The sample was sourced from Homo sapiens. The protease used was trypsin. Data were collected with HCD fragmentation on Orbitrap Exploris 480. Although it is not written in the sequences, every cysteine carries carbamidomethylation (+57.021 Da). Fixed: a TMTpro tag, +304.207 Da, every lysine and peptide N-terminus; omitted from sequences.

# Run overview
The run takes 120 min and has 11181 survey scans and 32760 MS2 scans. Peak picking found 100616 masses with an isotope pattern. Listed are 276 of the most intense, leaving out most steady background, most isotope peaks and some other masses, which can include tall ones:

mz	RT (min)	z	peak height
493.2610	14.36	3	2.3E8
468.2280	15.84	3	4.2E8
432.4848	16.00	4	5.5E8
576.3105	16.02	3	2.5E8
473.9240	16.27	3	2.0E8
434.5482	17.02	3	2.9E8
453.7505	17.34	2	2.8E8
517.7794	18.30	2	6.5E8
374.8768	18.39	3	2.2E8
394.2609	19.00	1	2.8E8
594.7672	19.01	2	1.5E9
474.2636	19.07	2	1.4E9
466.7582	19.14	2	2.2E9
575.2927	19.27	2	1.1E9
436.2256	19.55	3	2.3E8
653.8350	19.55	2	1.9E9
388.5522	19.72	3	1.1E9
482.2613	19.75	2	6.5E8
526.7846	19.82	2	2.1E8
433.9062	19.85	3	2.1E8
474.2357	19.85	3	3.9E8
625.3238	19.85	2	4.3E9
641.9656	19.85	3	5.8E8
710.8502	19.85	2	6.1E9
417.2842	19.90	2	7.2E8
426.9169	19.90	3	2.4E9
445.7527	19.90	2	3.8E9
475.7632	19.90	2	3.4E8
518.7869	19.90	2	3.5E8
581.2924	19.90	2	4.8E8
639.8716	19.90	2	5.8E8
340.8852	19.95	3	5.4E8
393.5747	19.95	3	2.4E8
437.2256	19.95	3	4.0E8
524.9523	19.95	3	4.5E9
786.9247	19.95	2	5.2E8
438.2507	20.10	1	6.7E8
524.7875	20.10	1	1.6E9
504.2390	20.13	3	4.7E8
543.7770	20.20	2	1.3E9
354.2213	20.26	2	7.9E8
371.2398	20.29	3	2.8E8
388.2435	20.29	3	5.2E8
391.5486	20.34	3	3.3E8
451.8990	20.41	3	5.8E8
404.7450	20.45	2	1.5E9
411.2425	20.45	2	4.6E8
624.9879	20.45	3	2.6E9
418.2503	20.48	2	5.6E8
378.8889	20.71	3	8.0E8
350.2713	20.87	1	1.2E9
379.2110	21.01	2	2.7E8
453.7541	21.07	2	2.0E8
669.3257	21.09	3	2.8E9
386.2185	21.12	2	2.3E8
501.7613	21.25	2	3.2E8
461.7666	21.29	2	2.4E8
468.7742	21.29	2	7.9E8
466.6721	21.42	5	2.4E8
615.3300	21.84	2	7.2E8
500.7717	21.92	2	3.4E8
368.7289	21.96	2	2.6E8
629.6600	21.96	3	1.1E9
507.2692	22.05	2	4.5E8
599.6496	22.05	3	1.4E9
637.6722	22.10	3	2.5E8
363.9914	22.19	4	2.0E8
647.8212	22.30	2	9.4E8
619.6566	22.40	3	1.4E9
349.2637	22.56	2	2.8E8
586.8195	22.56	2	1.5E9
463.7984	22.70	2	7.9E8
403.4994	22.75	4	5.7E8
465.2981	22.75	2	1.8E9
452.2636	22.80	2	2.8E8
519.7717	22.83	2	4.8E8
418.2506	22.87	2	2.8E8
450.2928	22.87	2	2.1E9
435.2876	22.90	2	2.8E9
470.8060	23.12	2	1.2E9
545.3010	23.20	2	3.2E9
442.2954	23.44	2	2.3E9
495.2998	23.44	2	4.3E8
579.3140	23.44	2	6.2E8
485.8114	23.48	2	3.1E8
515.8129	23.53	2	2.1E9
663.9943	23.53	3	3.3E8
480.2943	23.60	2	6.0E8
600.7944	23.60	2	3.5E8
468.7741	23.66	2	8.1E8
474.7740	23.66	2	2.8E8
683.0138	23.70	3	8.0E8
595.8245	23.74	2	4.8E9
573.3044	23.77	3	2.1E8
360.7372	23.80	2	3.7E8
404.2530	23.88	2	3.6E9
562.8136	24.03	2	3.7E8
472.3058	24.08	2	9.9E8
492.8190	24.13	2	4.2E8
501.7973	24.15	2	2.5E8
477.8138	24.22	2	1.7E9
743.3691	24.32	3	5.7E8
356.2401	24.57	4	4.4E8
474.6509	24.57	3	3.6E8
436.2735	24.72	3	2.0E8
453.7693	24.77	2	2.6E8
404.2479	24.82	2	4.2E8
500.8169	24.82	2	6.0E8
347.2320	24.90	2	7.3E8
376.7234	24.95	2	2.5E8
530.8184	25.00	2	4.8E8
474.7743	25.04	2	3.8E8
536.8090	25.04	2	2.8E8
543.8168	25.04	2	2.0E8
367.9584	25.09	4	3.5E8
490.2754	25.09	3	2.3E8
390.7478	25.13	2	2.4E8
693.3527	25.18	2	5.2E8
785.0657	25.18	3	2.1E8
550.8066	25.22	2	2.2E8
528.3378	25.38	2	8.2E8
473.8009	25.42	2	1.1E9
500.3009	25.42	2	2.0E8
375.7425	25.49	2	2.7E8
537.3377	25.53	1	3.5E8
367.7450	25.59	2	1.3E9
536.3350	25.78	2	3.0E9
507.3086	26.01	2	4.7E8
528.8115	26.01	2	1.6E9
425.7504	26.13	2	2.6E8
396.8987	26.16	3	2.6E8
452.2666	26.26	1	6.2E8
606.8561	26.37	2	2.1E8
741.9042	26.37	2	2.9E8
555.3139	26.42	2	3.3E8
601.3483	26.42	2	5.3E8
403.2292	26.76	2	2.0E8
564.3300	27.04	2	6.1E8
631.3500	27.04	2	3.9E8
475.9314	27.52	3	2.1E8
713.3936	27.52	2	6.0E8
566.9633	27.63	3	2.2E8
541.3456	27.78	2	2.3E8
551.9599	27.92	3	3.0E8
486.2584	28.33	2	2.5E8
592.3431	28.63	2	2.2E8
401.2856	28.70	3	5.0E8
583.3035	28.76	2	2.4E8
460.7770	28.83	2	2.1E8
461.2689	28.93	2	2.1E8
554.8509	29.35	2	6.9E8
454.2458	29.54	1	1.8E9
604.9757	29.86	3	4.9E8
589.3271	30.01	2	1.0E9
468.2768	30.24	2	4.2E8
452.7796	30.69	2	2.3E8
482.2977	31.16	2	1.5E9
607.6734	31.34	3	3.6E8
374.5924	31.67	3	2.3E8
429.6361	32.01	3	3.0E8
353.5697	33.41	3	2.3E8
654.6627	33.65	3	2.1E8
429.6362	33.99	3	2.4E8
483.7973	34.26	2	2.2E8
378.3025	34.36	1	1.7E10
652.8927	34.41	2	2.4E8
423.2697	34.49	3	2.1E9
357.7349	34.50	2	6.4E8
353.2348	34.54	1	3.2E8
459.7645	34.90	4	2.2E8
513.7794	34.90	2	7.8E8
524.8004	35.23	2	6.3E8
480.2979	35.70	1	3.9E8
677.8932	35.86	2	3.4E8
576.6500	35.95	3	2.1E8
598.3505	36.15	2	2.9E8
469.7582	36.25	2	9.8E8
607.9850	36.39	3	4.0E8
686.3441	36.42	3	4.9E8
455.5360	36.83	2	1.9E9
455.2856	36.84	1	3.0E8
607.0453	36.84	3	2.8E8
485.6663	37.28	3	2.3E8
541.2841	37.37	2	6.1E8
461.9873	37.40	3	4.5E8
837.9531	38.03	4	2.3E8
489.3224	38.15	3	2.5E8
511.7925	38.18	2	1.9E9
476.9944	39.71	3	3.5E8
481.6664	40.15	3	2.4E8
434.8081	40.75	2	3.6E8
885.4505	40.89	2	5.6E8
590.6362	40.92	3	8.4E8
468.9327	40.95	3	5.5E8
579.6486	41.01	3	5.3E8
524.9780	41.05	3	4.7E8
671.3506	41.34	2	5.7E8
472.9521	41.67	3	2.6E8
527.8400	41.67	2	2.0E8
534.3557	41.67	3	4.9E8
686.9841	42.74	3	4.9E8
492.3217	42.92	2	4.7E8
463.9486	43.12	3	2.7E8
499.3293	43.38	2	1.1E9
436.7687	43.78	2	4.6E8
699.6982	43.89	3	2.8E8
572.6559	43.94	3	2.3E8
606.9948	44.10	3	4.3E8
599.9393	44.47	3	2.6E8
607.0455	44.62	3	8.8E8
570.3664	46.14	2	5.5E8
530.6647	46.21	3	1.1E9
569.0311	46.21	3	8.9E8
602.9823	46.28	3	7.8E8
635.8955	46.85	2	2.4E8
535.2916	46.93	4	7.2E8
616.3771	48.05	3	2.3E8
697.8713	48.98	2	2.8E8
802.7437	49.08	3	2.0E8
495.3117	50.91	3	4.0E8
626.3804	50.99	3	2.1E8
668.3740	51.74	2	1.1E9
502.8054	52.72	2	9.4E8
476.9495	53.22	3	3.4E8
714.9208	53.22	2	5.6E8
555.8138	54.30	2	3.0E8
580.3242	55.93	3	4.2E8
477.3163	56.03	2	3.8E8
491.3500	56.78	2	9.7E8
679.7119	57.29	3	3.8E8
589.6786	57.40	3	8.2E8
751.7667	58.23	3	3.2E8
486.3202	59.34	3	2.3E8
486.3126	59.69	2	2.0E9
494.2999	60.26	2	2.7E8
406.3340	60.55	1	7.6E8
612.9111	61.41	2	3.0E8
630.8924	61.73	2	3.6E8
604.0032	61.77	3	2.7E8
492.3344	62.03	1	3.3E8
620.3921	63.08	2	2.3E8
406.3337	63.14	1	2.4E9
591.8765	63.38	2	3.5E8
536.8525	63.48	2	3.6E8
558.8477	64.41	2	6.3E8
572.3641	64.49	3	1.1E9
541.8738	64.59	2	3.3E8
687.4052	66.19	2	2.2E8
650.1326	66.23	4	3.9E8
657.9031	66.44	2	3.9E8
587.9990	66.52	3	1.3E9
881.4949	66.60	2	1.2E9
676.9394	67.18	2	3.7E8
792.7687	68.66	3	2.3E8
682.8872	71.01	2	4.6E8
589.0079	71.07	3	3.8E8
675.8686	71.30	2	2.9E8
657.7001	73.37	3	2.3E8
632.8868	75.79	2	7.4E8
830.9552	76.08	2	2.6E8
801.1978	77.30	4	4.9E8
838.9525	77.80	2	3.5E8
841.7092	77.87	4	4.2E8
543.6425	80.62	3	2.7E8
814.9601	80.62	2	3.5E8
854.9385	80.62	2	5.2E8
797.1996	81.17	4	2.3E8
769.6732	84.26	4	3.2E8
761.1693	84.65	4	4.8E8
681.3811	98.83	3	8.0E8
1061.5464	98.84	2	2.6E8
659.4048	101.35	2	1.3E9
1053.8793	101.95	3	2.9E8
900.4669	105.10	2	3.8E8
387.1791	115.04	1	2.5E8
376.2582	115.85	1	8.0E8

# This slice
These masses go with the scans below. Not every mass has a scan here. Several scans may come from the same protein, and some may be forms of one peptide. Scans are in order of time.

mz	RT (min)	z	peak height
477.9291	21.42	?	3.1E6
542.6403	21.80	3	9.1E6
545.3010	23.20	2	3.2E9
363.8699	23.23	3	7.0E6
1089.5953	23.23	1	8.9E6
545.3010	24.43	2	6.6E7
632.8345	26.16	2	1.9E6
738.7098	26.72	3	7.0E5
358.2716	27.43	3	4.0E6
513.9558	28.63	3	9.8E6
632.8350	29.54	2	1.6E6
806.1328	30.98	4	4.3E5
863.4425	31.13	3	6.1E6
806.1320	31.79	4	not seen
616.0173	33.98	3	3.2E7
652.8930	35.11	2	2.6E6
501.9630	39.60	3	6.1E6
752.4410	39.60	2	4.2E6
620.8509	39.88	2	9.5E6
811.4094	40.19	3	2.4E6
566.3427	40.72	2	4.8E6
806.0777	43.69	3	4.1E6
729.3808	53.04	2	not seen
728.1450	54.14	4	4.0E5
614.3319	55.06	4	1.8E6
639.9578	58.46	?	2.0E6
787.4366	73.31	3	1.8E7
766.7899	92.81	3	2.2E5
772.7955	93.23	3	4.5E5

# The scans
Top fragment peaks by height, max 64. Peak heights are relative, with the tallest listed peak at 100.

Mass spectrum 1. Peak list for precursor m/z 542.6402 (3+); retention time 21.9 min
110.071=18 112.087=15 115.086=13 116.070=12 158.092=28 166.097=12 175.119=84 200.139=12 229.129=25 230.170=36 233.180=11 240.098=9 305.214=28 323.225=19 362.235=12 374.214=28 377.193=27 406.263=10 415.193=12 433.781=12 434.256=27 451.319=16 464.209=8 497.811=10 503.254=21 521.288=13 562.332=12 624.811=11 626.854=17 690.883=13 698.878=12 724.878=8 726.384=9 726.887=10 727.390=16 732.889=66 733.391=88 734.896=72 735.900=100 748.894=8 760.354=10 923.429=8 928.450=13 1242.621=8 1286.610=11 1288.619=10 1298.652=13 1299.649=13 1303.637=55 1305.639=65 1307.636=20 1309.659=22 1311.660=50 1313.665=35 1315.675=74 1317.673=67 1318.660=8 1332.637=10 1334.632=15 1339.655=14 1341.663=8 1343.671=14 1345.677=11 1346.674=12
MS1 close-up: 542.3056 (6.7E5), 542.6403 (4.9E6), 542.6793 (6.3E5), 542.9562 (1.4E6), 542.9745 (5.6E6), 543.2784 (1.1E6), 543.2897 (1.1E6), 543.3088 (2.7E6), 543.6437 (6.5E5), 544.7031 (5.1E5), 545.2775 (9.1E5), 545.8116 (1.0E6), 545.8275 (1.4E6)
Proposed peptide: EKQEEQAR
ID confidence: 99%
Runners-up: none in contention
From: Laminin subunit beta-1 (LAMB1, P07942)
Identified fragments:
y1: 175.12
y3: 374.21
y4: 503.25
y6: 760.35
b1: 434.26
b2^2: 433.78
b3^2: 497.81
b4^2: 562.33
b5^2: 626.85
b6^2: 690.88
y1-NH3: 158.09
y2-NH3: 229.13
a1: 406.26
immonium R-NH3: 112.09
whole tag: 305.21

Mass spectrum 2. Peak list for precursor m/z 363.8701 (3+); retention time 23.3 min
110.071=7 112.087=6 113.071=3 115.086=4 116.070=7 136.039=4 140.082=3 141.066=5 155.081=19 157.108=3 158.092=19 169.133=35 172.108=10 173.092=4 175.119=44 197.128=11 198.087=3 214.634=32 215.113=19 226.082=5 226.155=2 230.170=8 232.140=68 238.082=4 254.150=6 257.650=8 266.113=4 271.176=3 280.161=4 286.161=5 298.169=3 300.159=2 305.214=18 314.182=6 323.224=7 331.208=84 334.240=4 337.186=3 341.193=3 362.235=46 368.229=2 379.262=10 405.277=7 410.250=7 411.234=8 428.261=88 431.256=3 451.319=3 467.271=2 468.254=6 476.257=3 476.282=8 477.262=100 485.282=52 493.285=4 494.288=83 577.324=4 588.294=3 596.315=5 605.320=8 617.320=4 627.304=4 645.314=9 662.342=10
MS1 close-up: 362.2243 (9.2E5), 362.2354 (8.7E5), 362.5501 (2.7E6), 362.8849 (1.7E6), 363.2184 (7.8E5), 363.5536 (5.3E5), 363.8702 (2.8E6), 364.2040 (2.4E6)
Proposed peptide: GDQGPVGR
ID confidence: 99%
Runners-up: none in contention
From: Collagen alpha-2(I) chain (COL1A2, P08123)
Identified fragments:
y1: 175.12
y2: 232.14
y3: 331.21
y4: 428.26
y4^2: 214.63
y5: 485.28
b1: 362.24
b2: 477.26
b3: 605.32
b4: 662.34
y1-H2O: 157.11
y1-NH3: 158.09
y2-NH3: 215.11
y3-NH3: 314.18
y4-H2O: 410.25
y4-NH3: 411.23
y5-NH3: 468.25
y6-NH3: 596.32
b3-NH3: 588.29
b4-NH3: 645.31
a1: 334.24
a3: 577.32
int(GP): 155.08
int(PV-CO): 169.13
int(PV): 197.13
int(GPV): 254.15
immonium R-NH3: 112.09
whole tag: 305.21

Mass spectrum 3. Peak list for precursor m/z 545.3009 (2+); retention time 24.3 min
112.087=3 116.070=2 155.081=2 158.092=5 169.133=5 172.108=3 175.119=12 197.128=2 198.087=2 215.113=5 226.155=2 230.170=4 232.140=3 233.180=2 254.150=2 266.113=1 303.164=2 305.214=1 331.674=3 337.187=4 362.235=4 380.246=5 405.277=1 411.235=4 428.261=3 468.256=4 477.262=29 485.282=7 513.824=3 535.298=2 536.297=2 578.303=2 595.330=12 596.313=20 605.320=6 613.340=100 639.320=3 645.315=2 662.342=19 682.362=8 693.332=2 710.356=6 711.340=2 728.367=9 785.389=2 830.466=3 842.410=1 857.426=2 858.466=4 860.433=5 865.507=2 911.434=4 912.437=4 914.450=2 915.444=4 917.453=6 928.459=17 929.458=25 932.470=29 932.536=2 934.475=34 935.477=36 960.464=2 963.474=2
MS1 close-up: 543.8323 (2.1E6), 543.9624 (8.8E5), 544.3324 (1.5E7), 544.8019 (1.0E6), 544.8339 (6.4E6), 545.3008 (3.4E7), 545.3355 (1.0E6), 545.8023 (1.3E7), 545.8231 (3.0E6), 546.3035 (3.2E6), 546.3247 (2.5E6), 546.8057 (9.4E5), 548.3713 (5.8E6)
The same neutral mass as scan 2, in a different charge state. The peaks in common include scan 2's b1, b2, b3, b4, y1, y2, y4 and y5.
Proposed peptide: GDQGPVGR
ID confidence: 99%
Runners-up: none in contention
From: Collagen alpha-2(I) chain (COL1A2, P08123)
Identified fragments:
y1: 175.12
y2: 232.14
y4: 428.26
y5: 485.28
y6: 613.34
y7: 728.37
b1: 362.24
b2: 477.26
b3: 605.32
b4: 662.34
b6: 858.47
y1-NH3: 158.09
y2-NH3: 215.11
y4-NH3: 411.24
y5-NH3: 468.26
y6-NH3: 596.31
y7-H2O: 710.36
y7-NH3: 711.34
b4-NH3: 645.32
a6: 830.47
precursor-H2O^2: 536.30
int(GP): 155.08
int(PV-CO): 169.13
int(PV): 197.13
int(GPV): 254.15
immonium R-NH3: 112.09
whole tag: 305.21

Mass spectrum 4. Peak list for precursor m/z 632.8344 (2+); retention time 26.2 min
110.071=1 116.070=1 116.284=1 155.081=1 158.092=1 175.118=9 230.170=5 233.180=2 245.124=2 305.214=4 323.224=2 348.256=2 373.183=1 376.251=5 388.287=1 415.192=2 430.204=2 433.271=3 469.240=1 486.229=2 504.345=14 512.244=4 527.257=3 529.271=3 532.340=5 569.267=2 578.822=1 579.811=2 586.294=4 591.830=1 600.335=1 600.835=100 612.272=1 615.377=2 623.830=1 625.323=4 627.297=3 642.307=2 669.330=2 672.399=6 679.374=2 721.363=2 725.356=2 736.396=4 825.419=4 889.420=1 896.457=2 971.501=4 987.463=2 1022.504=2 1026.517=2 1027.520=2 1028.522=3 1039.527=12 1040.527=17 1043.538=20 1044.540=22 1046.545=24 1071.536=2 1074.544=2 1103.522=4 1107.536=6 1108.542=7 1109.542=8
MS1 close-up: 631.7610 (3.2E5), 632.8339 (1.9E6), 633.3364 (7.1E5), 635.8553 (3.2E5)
Proposed peptide: AGVM[+15.9949]GPP[+15.9949]GSR
ID confidence: 70%
Runners-up: none in contention
From: Collagen alpha-2(I) chain (COL1A2, P08123), if the peptide is right
Identified fragments:
y1: 175.12
y5: 529.27
y6: 586.29
y9: 889.42
b1: 376.25
b2: 433.27
b3: 532.34
b4: 679.37
b5: 736.40
y1-NH3: 158.09
y2-NH3: 245.12
y4-NH3: 415.19
y5-NH3: 512.24
y6-NH3: 569.27
y7-CH4SO: 669.33
y9-CH4SO: 825.42
b4-CH4SO: 615.38
b5-CH4SO: 672.40
a1: 348.26
a3: 504.35
precursor-CH4SO^2: 600.84
precursor-H2O^2: 623.83
whole tag: 305.21

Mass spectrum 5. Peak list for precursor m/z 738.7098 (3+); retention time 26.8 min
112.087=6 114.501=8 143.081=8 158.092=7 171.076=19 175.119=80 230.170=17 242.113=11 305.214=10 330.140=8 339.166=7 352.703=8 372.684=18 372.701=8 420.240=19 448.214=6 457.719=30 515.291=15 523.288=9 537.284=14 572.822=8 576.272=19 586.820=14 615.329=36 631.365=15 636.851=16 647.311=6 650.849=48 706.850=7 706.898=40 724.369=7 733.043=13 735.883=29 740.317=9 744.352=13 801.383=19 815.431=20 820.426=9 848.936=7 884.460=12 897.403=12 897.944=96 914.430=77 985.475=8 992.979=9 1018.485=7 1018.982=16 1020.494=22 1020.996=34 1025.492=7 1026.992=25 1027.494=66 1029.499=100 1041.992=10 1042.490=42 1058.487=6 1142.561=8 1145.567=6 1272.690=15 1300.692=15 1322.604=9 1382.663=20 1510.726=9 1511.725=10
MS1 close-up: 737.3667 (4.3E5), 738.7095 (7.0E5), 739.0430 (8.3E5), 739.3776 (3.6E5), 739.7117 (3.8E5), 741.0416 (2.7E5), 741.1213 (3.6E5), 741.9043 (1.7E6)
Proposed peptide: DGARGAP[+15.9949]GAVGAP[+15.9949]GPAGATGDR
ID confidence: 70%
Runners-up: none in contention
From: Collagen alpha-2(I) chain (COL1A2, P08123), if the peptide is right
Identified fragments:
y1: 175.12
y4: 448.21
y6: 576.27
y7: 647.31
y8^2: 372.68
y9: 801.38
y10: 914.43
y10^2: 457.72
y11: 985.48
y12: 1042.49
y16: 1382.66
y18: 1510.73
y21^2: 897.94
b1: 420.24
b4^2: 352.70
b9^2: 537.28
b10^2: 586.82
b11^2: 615.33
b12: 1300.69
b12^2: 650.85
b14^2: 735.88
y1-NH3: 158.09
y3-NH3: 330.14
y10-NH3: 897.40
b5-NH3^2: 372.70
b6-NH3: 815.43
a12: 1272.69
int(P[+15.9949]G-CO): 143.08
int(P[+15.9949]G): 171.08
int(GAP[+15.9949]): 242.11
int(AP[+15.9949]GP): 339.17
immonium R-NH3: 112.09
whole tag: 305.21
y18+i: 1511.73

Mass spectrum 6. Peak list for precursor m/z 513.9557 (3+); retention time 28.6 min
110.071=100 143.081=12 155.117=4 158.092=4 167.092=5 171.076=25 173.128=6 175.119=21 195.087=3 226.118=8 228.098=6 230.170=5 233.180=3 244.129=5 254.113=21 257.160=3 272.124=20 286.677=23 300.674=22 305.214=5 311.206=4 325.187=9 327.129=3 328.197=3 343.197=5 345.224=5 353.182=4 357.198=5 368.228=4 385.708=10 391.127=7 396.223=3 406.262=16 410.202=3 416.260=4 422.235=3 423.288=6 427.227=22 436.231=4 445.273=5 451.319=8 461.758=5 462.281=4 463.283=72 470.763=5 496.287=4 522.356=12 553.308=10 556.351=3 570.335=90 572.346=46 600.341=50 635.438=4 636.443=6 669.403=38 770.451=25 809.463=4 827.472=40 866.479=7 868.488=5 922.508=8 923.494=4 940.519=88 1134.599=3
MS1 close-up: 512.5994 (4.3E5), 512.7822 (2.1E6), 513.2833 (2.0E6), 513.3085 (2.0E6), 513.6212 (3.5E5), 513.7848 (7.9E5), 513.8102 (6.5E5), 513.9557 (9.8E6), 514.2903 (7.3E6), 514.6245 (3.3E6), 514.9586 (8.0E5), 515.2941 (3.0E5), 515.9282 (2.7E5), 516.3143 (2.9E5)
Proposed peptide: TGHP[+15.9949]GTVGPAGIR
ID confidence: 90%
Runners-up: none in contention
From: Collagen alpha-2(I) chain (COL1A2, P08123)
Identified fragments:
y1: 175.12
y3: 345.22
y4: 416.26
y5^2: 257.16
y6: 570.34
y7: 669.40
y8: 770.45
y9: 827.47
y10: 940.52
y10^2: 470.76
y12: 1134.60
b1: 406.26
b2: 463.28
b3: 600.34
b3^2: 300.67
b4^2: 357.20
b5^2: 385.71
b6^2: 436.23
y1-NH3: 158.09
y3-NH3: 328.20
y5-NH3: 496.29
y6-NH3: 553.31
y9-H2O: 809.46
y10-H2O: 922.51
y10-NH3: 923.49
y10-H2O^2: 461.76
b2-H2O: 445.27
b6-H2O^2: 427.23
a3: 572.35
int(P[+15.9949]G-CO): 143.08
int(GH-CO): 167.09
int(P[+15.9949]G): 171.08
int(GH): 195.09
int(GPA): 226.12
int(P[+15.9949]GT-H2O): 254.11
int(P[+15.9949]GT): 272.12
int(VGPA): 325.19
immonium H: 110.07
whole tag: 305.21

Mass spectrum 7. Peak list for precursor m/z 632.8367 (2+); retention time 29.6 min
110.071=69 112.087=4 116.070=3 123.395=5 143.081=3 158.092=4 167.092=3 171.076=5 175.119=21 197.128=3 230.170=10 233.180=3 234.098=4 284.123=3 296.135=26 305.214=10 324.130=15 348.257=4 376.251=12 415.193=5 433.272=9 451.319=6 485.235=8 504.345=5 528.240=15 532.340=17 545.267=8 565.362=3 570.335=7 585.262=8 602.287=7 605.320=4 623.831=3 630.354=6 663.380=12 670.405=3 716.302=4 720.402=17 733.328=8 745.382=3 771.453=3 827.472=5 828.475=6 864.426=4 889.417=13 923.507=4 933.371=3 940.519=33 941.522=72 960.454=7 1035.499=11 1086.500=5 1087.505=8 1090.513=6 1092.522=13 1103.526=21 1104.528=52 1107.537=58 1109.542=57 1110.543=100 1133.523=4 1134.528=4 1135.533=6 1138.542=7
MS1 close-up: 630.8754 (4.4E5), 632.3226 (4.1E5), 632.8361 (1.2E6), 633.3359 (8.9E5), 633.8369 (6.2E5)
Proposed peptide: AGVMGP[+15.9949]P[+15.9949]GSR
ID confidence: 70%
Runners-up: none in contention
From: Collagen alpha-2(I) chain (COL1A2, P08123), if the peptide is right
Identified fragments:
y1: 175.12
y5: 545.27
y6: 602.29
y7: 733.33
y9: 889.42
b1: 376.25
b2: 433.27
b3: 532.34
b4: 663.38
b5: 720.40
y1-NH3: 158.09
y4-NH3: 415.19
y5-NH3: 528.24
y6-NH3: 585.26
y7-NH3: 716.30
a1: 348.26
a3: 504.35
precursor-H2O^2: 623.83
immonium R-NH3: 112.09
whole tag: 305.21

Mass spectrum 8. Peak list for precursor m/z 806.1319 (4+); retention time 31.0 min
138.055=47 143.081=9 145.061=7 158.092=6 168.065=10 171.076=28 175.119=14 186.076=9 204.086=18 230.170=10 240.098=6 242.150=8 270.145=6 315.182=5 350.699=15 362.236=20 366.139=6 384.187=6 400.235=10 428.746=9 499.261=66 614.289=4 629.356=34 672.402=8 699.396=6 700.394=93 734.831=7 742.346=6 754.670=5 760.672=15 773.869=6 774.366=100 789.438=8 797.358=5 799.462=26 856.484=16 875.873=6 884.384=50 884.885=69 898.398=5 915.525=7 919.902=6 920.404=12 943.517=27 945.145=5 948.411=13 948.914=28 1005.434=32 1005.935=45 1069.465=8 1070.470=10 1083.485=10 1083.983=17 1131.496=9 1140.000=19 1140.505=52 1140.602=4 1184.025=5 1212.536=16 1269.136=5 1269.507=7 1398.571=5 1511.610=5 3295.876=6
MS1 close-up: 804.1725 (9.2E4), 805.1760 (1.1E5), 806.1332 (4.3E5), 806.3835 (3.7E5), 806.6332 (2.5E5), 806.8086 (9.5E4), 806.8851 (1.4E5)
Proposed peptide: GPP[+15.9949]GAVGSP[+15.9949]GVNGAP[+15.9949]GEAGRDGNP[+15.9949]GNDGPP[+15.9949]GR
ID confidence: 65%
Runners-up: none in contention
From: Collagen alpha-2(I) chain (COL1A2, P08123), if the peptide is right
Identified fragments:
y1: 175.12
y5: 499.26
y6: 614.29
y9: 898.40
y11: 1069.47
y15^2: 734.83
y18^2: 884.38
y19^2: 919.90
y20^2: 948.41
y21^2: 1005.43
y23^2: 1083.49
y24^2: 1140.00
b1: 362.24
b4: 629.36
b5: 700.39
b6: 799.46
b7: 856.48
b8: 943.52
y1-NH3: 158.09
y18-NH3^2: 875.87
y24-NH3^2: 1131.50
a5: 672.40
a8: 915.53
int(P[+15.9949]G-CO): 143.08
int(GS): 145.06
int(P[+15.9949]G): 171.08
int(P[+15.9949]GV): 270.15
int(P[+15.9949]GVN): 384.19
y18^2+i: 884.89
y19^2+i: 920.40
y20^2+i: 948.91
y21^2+i: 1005.94
y11+i: 1070.47
y23^2+i: 1083.98

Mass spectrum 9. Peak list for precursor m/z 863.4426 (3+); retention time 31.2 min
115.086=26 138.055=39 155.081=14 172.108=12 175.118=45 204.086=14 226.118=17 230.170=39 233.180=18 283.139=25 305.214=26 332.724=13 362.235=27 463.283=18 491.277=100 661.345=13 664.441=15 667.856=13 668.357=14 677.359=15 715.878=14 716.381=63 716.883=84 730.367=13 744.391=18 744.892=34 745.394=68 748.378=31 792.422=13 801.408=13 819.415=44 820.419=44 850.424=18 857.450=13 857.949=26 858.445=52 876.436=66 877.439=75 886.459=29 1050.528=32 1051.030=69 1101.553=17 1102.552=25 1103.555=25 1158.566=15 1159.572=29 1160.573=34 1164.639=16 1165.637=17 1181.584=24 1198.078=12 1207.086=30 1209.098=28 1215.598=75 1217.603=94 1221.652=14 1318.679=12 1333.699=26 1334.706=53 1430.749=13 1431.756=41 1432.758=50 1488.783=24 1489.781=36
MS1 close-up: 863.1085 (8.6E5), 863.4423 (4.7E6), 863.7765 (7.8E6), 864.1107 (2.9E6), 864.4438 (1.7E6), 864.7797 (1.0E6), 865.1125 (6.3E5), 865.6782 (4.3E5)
Proposed peptide: GEP[+15.9949]GSAGPQGPP[+15.9949]GPSGEEGKR
ID confidence: 70%
Runners-up: none in contention
From: Collagen alpha-2(I) chain (COL1A2, P08123), if the peptide is right
Identified fragments:
y1: 175.12
y3: 664.44
y3^2: 332.72
y10: 1333.70
y11: 1430.75
y11^2: 715.88
y12^2: 744.39
b1: 362.24
b2: 491.28
b4: 661.35
b5: 748.38
b6: 819.42
b7: 876.44
b9: 1101.55
b10: 1158.57
b5-H2O: 730.37
b6-H2O: 801.41
a2: 463.28
int(AGP): 226.12
int(GPQ): 283.14
whole tag: 305.21
b6+i: 820.42

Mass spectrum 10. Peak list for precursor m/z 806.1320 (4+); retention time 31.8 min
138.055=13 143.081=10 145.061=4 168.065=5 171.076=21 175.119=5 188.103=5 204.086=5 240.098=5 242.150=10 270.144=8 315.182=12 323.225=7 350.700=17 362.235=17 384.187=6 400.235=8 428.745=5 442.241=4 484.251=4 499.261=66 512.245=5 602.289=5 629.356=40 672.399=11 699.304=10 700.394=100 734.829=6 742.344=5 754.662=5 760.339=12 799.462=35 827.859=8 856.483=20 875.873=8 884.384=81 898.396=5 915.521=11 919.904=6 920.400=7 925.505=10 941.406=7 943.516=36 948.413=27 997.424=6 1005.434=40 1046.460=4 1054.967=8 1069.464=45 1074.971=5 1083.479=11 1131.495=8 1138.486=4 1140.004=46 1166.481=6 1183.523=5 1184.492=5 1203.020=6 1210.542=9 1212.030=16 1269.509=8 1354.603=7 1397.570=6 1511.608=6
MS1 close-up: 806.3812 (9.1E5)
Proposed peptide: GPP[+15.9949]GAVGSP[+15.9949]GVNGAP[+15.9949]GEAGRDGNP[+15.9949]GNDGPP[+15.9949]GR
ID confidence: 65%
Runners-up: none in contention
From: Collagen alpha-2(I) chain (COL1A2, P08123), if the peptide is right
Identified fragments:
y1: 175.12
y4: 442.24
y5: 499.26
y9: 898.40
y11: 1069.46
y12: 1184.49
y14^2: 699.30
y15^2: 734.83
y17^2: 827.86
y18^2: 884.38
y19^2: 919.90
y20^2: 948.41
y21^2: 1005.43
y22^2: 1054.97
y23^2: 1083.48
y24^2: 1140.00
y24^3: 760.34
y25^2: 1183.52
y26^2: 1212.03
b1: 362.24
b4: 629.36
b5: 700.39
b6: 799.46
b7: 856.48
b8: 943.52
y12-H2O: 1166.48
y18-NH3^2: 875.87
y22-NH3^2: 1046.46
y23-NH3^2: 1074.97
y24-NH3^2: 1131.50
y26-H2O^2: 1203.02
b8-H2O: 925.51
a5: 672.40
a8: 915.52
int(P[+15.9949]G-CO): 143.08
int(GS): 145.06
int(P[+15.9949]G): 171.08
int(P[+15.9949]GV): 270.14
int(P[+15.9949]GVN): 384.19
int(P[+15.9949]GVNGA): 512.25
y19^2+i: 920.40

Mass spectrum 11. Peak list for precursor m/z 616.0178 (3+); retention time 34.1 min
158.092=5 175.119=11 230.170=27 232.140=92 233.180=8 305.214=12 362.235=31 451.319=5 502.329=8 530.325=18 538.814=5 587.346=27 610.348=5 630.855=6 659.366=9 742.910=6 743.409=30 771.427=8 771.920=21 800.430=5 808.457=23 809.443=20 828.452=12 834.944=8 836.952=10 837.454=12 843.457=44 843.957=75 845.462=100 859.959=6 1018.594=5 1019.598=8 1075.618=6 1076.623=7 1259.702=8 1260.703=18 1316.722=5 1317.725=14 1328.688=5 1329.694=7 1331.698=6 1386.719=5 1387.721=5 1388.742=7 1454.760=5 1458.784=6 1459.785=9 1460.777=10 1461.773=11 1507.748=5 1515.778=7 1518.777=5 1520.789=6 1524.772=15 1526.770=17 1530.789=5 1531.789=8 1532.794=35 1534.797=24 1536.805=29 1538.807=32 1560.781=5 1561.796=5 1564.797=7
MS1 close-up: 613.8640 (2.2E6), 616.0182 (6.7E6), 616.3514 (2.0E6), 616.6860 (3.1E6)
Proposed peptide: none found

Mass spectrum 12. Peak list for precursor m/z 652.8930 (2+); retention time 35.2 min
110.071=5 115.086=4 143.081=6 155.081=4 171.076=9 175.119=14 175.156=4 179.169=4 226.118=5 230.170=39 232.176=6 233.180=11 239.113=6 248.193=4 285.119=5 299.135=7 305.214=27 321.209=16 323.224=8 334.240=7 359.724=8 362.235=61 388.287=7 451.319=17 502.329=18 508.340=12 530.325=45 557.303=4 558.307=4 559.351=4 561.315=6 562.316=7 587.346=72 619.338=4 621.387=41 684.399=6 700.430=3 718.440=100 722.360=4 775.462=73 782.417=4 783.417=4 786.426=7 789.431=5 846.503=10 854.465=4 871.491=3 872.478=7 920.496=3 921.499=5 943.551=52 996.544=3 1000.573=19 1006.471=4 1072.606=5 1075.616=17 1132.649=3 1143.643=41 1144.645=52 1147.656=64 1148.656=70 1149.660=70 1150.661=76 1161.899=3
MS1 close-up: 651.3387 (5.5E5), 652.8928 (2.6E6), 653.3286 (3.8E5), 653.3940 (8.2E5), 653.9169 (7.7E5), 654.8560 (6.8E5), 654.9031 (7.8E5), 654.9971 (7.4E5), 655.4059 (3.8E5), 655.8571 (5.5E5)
Proposed peptide: GPAGPP[+15.9949]GK
ID confidence: 90%
Runners-up: none in contention
From: Collagen alpha-2(I) chain (COL1A2, P08123)
Identified fragments:
y1: 451.32
y2: 508.34
y3: 621.39
y4: 718.44
y4^2: 359.72
y5: 775.46
y6: 846.50
y7: 943.55
b1: 362.24
b3: 530.33
b4: 587.35
b5: 684.40
b7: 854.47
y4-H2O: 700.43
a1: 334.24
a3: 502.33
a4: 559.35
int(P[+15.9949]G-CO): 143.08
int(GP): 155.08
int(P[+15.9949]G): 171.08
int(PAG): 226.12
whole tag: 305.21

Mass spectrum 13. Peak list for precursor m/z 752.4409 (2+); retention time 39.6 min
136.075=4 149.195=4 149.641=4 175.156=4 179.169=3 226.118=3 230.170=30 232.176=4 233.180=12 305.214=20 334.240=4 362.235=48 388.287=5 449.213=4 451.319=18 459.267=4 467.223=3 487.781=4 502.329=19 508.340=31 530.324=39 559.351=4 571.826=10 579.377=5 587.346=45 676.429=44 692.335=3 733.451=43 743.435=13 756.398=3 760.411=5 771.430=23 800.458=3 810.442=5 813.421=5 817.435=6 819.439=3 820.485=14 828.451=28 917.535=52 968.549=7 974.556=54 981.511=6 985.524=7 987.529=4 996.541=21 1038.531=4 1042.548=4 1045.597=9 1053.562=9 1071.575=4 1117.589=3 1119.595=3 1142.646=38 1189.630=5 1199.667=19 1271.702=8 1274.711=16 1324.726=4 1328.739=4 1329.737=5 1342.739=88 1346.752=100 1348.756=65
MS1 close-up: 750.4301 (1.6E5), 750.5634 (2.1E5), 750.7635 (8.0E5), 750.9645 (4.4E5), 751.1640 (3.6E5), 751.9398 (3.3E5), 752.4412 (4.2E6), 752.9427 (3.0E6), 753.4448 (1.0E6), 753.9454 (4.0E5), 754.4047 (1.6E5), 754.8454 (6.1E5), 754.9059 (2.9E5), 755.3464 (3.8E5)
Proposed peptide: GPAGPSGPAGK
ID confidence: 99%
Runners-up: none in contention
From: Collagen alpha-2(I) chain (COL1A2, P08123)
Identified fragments:
y1: 451.32
y2: 508.34
y3: 579.38
y4: 676.43
y5: 733.45
y6: 820.49
y7: 917.54
y7^2: 459.27
y8: 974.56
y8^2: 487.78
y9: 1045.60
y10: 1142.65
y10^2: 571.83
b1: 362.24
b3: 530.32
b4: 587.35
b6: 771.43
b7: 828.45
b9: 996.54
b10: 1053.56
b7-H2O: 810.44
a1: 334.24
a3: 502.33
a4: 559.35
a7: 800.46
a9: 968.55
precursor-H2O^2: 743.44
int(PAG): 226.12
int(PAGPSG): 467.22
whole tag: 305.21

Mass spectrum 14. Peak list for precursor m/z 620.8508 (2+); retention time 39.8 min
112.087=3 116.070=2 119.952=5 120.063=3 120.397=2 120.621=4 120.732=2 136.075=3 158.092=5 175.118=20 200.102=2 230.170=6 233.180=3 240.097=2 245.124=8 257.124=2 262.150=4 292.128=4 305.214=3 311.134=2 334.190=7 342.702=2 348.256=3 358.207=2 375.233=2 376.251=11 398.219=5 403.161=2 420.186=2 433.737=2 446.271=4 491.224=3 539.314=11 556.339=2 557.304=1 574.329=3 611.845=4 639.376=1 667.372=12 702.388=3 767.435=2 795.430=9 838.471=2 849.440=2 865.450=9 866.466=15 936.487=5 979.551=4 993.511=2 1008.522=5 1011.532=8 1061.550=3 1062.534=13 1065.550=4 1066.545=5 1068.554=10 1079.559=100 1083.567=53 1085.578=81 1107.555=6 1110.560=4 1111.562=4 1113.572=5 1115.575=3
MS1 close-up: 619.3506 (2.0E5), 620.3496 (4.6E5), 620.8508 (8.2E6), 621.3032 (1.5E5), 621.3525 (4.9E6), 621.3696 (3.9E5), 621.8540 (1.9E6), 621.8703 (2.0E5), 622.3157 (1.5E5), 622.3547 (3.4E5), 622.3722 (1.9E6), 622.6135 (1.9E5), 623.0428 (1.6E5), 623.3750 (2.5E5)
Proposed peptide: AYQQALSR
ID confidence: 99%
Runners-up: none in contention
From: Perilipin-2 (PLIN2, Q99541)
Identified fragments:
y1: 175.12
y2: 262.15
y3: 375.23
y4: 446.27
y5: 574.33
y6: 702.39
y7: 865.45
b1: 376.25
b2: 539.31
b3: 667.37
b4: 795.43
b5: 866.47
b6: 979.55
y1-NH3: 158.09
y2-NH3: 245.12
y3-NH3: 358.21
y5-NH3: 557.30
b5-NH3: 849.44
a1: 348.26
a3: 639.38
a4: 767.44
a5: 838.47
precursor-H2O^2: 611.85
int(YQQ): 420.19
int(YQQA): 491.22
immonium R-NH3: 112.09
immonium Y: 136.08
whole tag: 305.21

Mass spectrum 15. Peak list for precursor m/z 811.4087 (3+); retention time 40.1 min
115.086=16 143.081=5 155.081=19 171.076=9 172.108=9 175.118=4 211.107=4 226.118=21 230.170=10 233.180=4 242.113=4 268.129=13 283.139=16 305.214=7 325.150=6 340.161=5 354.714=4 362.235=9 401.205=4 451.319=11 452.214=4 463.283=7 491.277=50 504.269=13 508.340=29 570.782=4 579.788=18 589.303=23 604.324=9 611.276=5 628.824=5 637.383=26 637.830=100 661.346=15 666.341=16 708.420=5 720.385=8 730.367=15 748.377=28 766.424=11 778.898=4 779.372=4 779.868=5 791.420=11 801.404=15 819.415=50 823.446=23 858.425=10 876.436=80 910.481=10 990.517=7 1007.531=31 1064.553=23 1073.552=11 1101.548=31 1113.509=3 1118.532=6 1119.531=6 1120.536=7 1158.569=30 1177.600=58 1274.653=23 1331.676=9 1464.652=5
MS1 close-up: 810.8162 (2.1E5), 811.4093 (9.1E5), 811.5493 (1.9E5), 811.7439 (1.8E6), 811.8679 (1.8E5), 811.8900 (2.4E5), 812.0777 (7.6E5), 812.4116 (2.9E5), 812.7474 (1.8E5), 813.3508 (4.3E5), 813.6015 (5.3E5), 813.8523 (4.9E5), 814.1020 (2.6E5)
Proposed peptide: GEP[+15.9949]GSAGPQGPP[+15.9949]GPSGEEGK
ID confidence: 90%
Runners-up: none in contention
From: Collagen alpha-2(I) chain (COL1A2, P08123)
Identified fragments:
y1: 451.32
y2: 508.34
y3: 637.38
y4: 766.42
y5: 823.45
y6: 910.48
y7: 1007.53
y7^2: 504.27
y8: 1064.55
y9: 1177.60
y9^2: 589.30
y10: 1274.65
y10^2: 637.83
y11: 1331.68
y11^2: 666.34
y12^2: 730.37
y13^2: 778.90
b1: 362.24
b2: 491.28
b3: 604.32
b4: 661.35
b5: 748.38
b6: 819.42
b7: 876.44
b9: 1101.55
b10: 1158.57
y10-H2O^2: 628.82
b6-H2O: 801.40
b7-H2O: 858.43
a2: 463.28
a5: 720.39
a6: 791.42
a9: 1073.55
int(P[+15.9949]G-CO): 143.08
int(GP): 155.08
int(P[+15.9949]G): 171.08
int(PP[+15.9949]): 211.11
int(PQ): 226.12
int(GPS): 242.11
int(GPP[+15.9949]): 268.13
int(GPQ): 283.14
int(GPP[+15.9949]G): 325.15
int(GPQG): 340.16
int(PP[+15.9949]GPS): 452.21
whole tag: 305.21

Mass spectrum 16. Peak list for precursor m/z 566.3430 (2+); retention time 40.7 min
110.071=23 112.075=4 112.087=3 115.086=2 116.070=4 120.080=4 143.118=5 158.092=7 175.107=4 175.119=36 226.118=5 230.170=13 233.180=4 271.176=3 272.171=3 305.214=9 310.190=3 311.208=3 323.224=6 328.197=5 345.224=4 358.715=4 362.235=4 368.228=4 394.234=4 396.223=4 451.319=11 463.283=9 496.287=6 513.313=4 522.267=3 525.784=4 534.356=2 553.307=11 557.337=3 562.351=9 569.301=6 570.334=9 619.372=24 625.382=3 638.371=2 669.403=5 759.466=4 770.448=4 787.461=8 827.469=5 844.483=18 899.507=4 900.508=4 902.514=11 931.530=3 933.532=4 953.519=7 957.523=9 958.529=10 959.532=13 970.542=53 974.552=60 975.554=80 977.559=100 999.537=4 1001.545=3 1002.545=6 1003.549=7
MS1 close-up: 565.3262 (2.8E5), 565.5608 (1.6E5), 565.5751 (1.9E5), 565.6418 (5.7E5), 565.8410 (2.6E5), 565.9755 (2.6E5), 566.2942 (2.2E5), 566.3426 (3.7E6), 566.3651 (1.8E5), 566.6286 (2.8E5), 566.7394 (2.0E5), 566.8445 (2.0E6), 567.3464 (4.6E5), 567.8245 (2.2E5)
Against scan 6, this peptide measures about 408.17 Da lighter. Shared peaks include scan 6's y1, y3, y6, y7 and y8.
Proposed peptide: GTVGPAGIR
ID confidence: 99%
Runners-up: none in contention
From: Collagen alpha-2(I) chain (COL1A2, P08123)
Identified fragments:
y1: 175.12
y3: 345.22
y5: 513.31
y6: 570.33
y7: 669.40
y8: 770.45
b1: 362.24
b2: 463.28
b3: 562.35
b4: 619.37
b6: 787.46
b7: 844.48
y1-NH3: 158.09
y2-NH3: 271.18
y3-NH3: 328.20
y5-NH3: 496.29
y6-NH3: 553.31
a3: 534.36
a6: 759.47
precursor-H2O^2: 557.34
int(GPA): 226.12
immonium R-NH3: 112.09
whole tag: 305.21

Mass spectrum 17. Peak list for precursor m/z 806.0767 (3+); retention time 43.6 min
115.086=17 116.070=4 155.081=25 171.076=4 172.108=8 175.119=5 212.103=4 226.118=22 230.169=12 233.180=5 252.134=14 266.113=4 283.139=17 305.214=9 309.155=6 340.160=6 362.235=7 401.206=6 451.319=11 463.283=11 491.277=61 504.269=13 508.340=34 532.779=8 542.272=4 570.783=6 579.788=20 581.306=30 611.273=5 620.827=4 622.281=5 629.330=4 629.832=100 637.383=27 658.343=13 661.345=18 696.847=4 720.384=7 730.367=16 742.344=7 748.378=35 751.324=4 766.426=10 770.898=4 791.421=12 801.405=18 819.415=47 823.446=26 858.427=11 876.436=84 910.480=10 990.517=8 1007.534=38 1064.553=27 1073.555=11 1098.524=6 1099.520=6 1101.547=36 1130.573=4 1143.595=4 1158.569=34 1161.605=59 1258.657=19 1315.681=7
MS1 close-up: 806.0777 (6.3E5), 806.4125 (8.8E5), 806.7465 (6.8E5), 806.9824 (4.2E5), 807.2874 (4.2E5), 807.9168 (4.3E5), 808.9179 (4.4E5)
Relative to scan 15, the neutral mass is about 16.00 Da lighter. Shared peaks include that scan's y2, y3, y4, y5, y6, y7, y7^2 and y8. Moved by the same mass, divided by the ion's charge: that scan's y9 to 1161.61, y9^2 to 581.31, y10 to 1258.66, y10^2 to 629.83, y11 to 1315.68.
Proposed peptide: GEP[+15.9949]GSAGPQGPPGPSGEEGK
ID confidence: 75%
Runners-up: none in contention
From: Collagen alpha-2(I) chain (COL1A2, P08123), if the peptide is right
Identified fragments:
y1: 451.32
y2: 508.34
y3: 637.38
y4: 766.43
y5: 823.45
y6: 910.48
y7: 1007.53
y7^2: 504.27
y8: 1064.55
y8^2: 532.78
y9: 1161.61
y9^2: 581.31
y10: 1258.66
y10^2: 629.83
y11: 1315.68
y11^2: 658.34
y13^2: 770.90
b1: 362.24
b2: 491.28
b4: 661.35
b5: 748.38
b6: 819.42
b7: 876.44
b9: 1101.55
b10: 1158.57
y9-H2O: 1143.60
y10-H2O^2: 620.83
b5-H2O: 730.37
b6-H2O: 801.41
b7-H2O: 858.43
a2: 463.28
a5: 720.38
a6: 791.42
a9: 1073.56
a10: 1130.57
int(GP): 155.08
int(P[+15.9949]G): 171.08
int(PQ): 226.12
int(GPP): 252.13
int(GPQ): 283.14
int(GPPG): 309.16
int(GPQG): 340.16
whole tag: 305.21

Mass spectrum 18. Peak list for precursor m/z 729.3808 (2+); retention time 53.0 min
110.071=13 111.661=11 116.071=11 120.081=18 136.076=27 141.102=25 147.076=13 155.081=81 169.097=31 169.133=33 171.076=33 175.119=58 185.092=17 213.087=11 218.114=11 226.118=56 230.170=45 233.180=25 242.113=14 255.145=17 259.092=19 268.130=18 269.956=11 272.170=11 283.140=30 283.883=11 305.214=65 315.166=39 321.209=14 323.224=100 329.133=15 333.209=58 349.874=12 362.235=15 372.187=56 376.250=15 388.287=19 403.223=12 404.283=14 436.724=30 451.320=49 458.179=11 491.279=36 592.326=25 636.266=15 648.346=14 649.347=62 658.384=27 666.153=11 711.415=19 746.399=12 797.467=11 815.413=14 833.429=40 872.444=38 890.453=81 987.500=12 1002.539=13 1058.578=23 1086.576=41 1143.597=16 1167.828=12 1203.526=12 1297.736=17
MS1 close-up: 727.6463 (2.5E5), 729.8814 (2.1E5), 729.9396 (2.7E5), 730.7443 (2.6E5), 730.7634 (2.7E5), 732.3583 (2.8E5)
Proposed peptide: GETGPSGPVGPAGA
ID confidence: 99%
Runners-up: none in contention
From: Collagen alpha-2(I) chain (COL1A2, P08123)
Identified fragments:
y2: 147.08
y3: 218.11
y4: 315.17
y5: 372.19
b1: 362.24
b2: 491.28
b3: 592.33
b4: 649.35
b5: 746.40
b6: 833.43
b7: 890.45
b8: 987.50
b9: 1086.58
b10: 1143.60
b7-H2O: 872.44
a9: 1058.58
int(GPA): 226.12
int(GPS): 242.11
int(GPAG): 283.14
whole tag: 305.21

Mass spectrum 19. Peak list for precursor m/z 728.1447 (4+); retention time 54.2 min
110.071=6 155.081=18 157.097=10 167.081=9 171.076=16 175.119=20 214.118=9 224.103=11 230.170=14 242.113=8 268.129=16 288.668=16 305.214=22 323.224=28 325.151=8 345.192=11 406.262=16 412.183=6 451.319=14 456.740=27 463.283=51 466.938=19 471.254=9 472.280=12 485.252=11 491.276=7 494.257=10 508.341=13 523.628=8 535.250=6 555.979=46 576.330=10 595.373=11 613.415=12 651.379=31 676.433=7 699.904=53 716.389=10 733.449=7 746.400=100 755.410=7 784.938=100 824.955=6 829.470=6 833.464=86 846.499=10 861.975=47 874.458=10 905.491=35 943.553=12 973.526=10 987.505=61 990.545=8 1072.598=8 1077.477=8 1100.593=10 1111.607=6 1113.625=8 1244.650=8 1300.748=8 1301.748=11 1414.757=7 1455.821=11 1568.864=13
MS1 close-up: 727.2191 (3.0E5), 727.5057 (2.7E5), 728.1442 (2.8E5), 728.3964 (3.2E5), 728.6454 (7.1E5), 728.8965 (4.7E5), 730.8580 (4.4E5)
Proposed peptide: TGP[+15.9949]P[+15.9949]GPSGISGPP[+15.9949]GPP[+15.9949]GPAGKEGLR
ID confidence: 70%
Runners-up: none in contention
From: Collagen alpha-2(I) chain (COL1A2, P08123), if the peptide is right
Identified fragments:
y1: 175.12
y10: 1301.75
y10^2: 651.38
y11^2: 699.90
y11^3: 466.94
y12: 1455.82
y13: 1568.86
y13^2: 784.94
y13^3: 523.63
y14^2: 833.46
y14^3: 555.98
y15^2: 861.98
y16^2: 905.49
y18^2: 990.55
b1: 406.26
b2: 463.28
b3: 576.33
b5: 746.40
b8: 987.51
b9: 1100.59
b11: 1244.65
y14-NH3^2: 824.96
a9: 1072.60
int(GP): 155.08
int(GP[+15.9949]): 171.08
int(GPS-H2O): 224.10
int(GPS): 242.11
int(P[+15.9949]GP): 268.13
int(GPP[+15.9949]G): 325.15
int(P[+15.9949]GPSG): 412.18
int(PP[+15.9949]GPP[+15.9949]G): 535.25
whole tag: 305.21

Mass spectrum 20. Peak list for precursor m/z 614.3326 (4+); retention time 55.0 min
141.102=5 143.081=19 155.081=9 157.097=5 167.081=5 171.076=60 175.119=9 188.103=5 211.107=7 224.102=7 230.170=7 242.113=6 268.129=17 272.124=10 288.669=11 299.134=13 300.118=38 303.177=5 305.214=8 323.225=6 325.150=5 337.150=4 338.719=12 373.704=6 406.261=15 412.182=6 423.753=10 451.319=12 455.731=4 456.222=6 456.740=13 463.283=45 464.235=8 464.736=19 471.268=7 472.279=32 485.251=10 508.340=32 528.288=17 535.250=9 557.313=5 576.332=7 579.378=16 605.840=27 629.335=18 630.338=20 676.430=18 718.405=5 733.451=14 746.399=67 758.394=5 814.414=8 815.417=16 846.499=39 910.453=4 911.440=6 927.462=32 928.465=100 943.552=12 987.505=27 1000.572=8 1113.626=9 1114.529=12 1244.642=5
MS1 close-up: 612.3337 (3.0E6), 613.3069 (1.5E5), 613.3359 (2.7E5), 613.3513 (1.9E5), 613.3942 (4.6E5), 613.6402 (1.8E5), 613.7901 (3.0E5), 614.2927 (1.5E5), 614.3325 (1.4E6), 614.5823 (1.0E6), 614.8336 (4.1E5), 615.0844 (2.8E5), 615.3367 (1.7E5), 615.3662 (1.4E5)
Proposed peptide: TGP[+15.9949]P[+15.9949]GPSGISGPP[+15.9949]GPP[+15.9949]GPAGK
ID confidence: 75%
Runners-up: none in contention
From: Collagen alpha-2(I) chain (COL1A2, P08123), if the peptide is right
Identified fragments:
y1: 451.32
y2: 508.34
y3: 579.38
y4: 676.43
y4^2: 338.72
y5: 733.45
y6: 846.50
y6^2: 423.75
y7: 943.55
y7^2: 472.28
y8: 1000.57
y9: 1113.63
y9^2: 557.31
y10^2: 605.84
b1: 406.26
b2: 463.28
b3: 576.33
b5: 746.40
b8: 987.51
b11: 1244.64
a5: 718.41
int(GP[+15.9949]-CO): 143.08
int(GP): 155.08
int(GP[+15.9949]): 171.08
int(PP[+15.9949]): 211.11
int(GPS-H2O): 224.10
int(GPS): 242.11
int(P[+15.9949]GP): 268.13
int(GPSG): 299.13
int(GPP[+15.9949]G): 325.15
int(P[+15.9949]GPSG): 412.18
int(PP[+15.9949]GPP[+15.9949]G): 535.25
whole tag: 305.21

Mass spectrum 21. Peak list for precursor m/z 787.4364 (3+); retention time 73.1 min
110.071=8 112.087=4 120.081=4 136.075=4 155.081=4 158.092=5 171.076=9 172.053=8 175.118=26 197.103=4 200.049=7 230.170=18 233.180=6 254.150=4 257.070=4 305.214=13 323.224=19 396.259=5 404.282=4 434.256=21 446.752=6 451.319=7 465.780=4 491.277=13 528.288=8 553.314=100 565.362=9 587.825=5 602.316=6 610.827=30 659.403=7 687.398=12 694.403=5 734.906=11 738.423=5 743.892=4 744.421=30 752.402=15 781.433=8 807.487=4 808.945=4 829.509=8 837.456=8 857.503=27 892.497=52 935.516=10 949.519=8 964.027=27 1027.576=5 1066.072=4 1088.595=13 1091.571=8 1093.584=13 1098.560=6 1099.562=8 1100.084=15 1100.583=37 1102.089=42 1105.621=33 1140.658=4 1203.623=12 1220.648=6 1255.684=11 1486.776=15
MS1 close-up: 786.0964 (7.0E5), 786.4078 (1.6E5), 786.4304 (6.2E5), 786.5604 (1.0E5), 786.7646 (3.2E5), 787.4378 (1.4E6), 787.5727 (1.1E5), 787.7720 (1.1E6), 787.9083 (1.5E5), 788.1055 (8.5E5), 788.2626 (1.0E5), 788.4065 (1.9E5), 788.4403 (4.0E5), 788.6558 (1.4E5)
Proposed peptide: EGPVGLP[+15.9949]GIDGRPGPIGPAGAR
ID confidence: 75%
Runners-up: none in contention
From: Collagen alpha-2(I) chain (COL1A2, P08123), if the peptide is right
Identified fragments:
y1: 175.12
y6: 528.29
y8: 738.42
y10: 892.50
y10^2: 446.75
y12: 1105.62
y12^2: 553.31
y13: 1220.65
y13^2: 610.83
y16^2: 752.40
y17^2: 808.95
y18^2: 837.46
y20^2: 935.52
y21^2: 964.03
b1: 434.26
b2: 491.28
b4: 687.40
b5: 744.42
b6: 857.50
b8: 1027.58
b9: 1140.66
b10: 1255.68
b12^2: 734.91
y1-NH3: 158.09
y12-NH3: 1088.60
y13-NH3: 1203.62
y13-NH3^2: 602.32
y16-NH3: 1486.78
y16-NH3^2: 743.89
a4: 659.40
a6: 829.51
precursor-H2O^3: 781.43
int(GP): 155.08
int(P[+15.9949]G): 171.08
int(GPV): 254.15
immonium R-NH3: 112.09
whole tag: 305.21

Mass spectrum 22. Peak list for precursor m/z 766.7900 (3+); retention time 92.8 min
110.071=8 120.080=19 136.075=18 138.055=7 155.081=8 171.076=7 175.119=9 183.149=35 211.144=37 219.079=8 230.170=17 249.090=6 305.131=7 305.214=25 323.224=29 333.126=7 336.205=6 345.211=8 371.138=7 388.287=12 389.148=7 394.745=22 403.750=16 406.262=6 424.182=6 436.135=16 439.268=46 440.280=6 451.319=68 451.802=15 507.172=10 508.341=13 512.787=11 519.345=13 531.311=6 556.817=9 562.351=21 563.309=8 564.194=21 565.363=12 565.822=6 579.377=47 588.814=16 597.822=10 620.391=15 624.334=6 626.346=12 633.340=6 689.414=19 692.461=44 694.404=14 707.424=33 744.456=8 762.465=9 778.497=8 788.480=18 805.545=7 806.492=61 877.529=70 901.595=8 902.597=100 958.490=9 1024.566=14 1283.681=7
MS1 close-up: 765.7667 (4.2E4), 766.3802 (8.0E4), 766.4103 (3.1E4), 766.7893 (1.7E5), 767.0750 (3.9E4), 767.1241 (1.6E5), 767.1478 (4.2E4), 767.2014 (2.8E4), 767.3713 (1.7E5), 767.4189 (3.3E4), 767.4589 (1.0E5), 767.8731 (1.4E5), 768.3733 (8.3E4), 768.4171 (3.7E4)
Proposed peptide: TITSVAM[+15.9949]TSALPIIQK
ID confidence: 99%
Runners-up: none in contention
From: Perilipin-2 (PLIN2, Q99541)
Identified fragments:
y1: 451.32
y2: 579.38
y3: 692.46
y4: 805.55
y5: 902.60
y5^2: 451.80
y6^2: 508.34
b1: 406.26
b2: 519.35
b3: 620.39
b4: 707.42
b5: 806.49
b6: 877.53
b7: 1024.57
b10: 1283.68
y2-NH3: 562.35
b4-H2O: 689.41
b5-H2O: 788.48
a5: 778.50
int(LP-CO): 183.15
int(LP): 211.14
int(AM[+15.9949]): 219.08
int(M[+15.9949]T): 249.09
whole tag: 305.21

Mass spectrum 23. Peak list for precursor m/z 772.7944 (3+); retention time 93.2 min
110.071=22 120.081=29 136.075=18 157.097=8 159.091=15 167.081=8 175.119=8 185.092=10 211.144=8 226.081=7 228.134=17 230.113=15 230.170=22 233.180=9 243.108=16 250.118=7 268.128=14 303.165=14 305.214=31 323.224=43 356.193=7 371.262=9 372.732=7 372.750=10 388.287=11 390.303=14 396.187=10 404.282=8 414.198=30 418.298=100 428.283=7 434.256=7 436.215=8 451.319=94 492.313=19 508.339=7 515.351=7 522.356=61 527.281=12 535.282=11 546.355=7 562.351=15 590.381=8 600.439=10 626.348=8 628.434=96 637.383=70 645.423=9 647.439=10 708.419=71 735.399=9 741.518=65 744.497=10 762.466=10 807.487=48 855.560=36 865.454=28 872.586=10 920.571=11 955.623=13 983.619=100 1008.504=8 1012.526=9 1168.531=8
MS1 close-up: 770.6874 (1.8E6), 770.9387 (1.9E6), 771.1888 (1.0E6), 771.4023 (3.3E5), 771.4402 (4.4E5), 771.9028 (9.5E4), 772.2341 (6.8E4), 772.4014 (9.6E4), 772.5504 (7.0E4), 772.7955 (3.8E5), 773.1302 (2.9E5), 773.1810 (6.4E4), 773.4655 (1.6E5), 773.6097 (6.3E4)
Proposed peptide: LPILNQPSTQIVAN[+0.9840]AK
ID confidence: 99%
Runners-up: none in contention
From: Perilipin-2 (PLIN2, Q99541)
Identified fragments:
y1: 451.32
y2: 522.36
y3: 637.38
y4: 708.42
y5: 807.49
y6: 920.57
b1: 418.30
b2: 515.35
b3: 628.43
b4: 741.52
b5: 855.56
b6: 983.62
a1: 390.30
a3: 600.44
a6: 955.62
int(PS-CO): 157.10
int(PS-H2O): 167.08
int(PS): 185.09
int(PI): 211.14
int(LN): 228.13
int(TQ): 230.11
int(NQ): 243.11
int(LNQ): 356.19
int(QPST): 414.20
int(PSTQI): 527.28
int(PSTQIV): 626.35
whole tag: 305.21

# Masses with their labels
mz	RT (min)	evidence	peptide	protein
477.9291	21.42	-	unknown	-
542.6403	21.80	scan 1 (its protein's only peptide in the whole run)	EKQEEQAR	LAMB1 (rests on one peptide)
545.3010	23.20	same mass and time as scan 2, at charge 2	GDQGPVGR	COL1A2
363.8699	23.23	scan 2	GDQGPVGR	COL1A2
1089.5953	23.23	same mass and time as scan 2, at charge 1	GDQGPVGR	COL1A2
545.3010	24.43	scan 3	GDQGPVGR	COL1A2
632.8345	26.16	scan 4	AGVM[+15.9949]GPP[+15.9949]GSR (uncertain)	COL1A2, if the peptide is right
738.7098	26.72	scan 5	DGARGAP[+15.9949]GAVGAP[+15.9949]GPAGATGDR (uncertain)	COL1A2, if the peptide is right
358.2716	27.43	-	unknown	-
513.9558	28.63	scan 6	TGHP[+15.9949]GTVGPAGIR	COL1A2
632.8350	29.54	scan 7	AGVMGP[+15.9949]P[+15.9949]GSR (uncertain)	COL1A2, if the peptide is right
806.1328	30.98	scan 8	GPP[+15.9949]GAVGSP[+15.9949]GVNGAP[+15.9949]GEAGRDGNP[+15.9949]GNDGPP[+15.9949]GR (uncertain)	COL1A2, if the peptide is right
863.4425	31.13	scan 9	GEP[+15.9949]GSAGPQGPP[+15.9949]GPSGEEGKR (uncertain)	COL1A2, if the peptide is right
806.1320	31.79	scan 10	GPP[+15.9949]GAVGSP[+15.9949]GVNGAP[+15.9949]GEAGRDGNP[+15.9949]GNDGPP[+15.9949]GR (uncertain)	COL1A2, if the peptide is right
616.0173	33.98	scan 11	unknown	-
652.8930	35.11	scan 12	GPAGPP[+15.9949]GK	COL1A2
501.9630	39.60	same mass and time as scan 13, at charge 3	GPAGPSGPAGK	COL1A2
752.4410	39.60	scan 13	GPAGPSGPAGK	COL1A2
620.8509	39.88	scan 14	AYQQALSR	PLIN2
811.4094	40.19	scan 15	GEP[+15.9949]GSAGPQGPP[+15.9949]GPSGEEGK	COL1A2
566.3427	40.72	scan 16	GTVGPAGIR	COL1A2
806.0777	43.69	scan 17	GEP[+15.9949]GSAGPQGPPGPSGEEGK (uncertain)	COL1A2, if the peptide is right
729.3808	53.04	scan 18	GETGPSGPVGPAGA	COL1A2
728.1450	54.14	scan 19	TGP[+15.9949]P[+15.9949]GPSGISGPP[+15.9949]GPP[+15.9949]GPAGKEGLR (uncertain)	COL1A2, if the peptide is right
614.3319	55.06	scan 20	TGP[+15.9949]P[+15.9949]GPSGISGPP[+15.9949]GPP[+15.9949]GPAGK (uncertain)	COL1A2, if the peptide is right
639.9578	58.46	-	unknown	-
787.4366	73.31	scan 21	EGPVGLP[+15.9949]GIDGRPGPIGPAGAR (uncertain)	COL1A2, if the peptide is right
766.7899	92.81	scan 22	TITSVAM[+15.9949]TSALPIIQK	PLIN2
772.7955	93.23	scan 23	LPILNQPSTQIVAN[+0.9840]AK	PLIN2

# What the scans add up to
- Scans 2, 3, 6, 12, 13, 15, 16 and 18: 7 peptides of Collagen alpha-2(I) chain (COL1A2, P08123). These scans cover residues 133-140, 361-380, 823-830, 979-992, 1054-1064 and 1068-1080 of its 1366 residues. Scans 4, 5, 7, 8, 9, 10, 17, 19, 20 and 21 may belong here too.
- Scans 14, 22 and 23: 3 peptides of Perilipin-2 (PLIN2, Q99541). These scans cover residues 56-71, 94-109 and 231-238 of its 437 residues.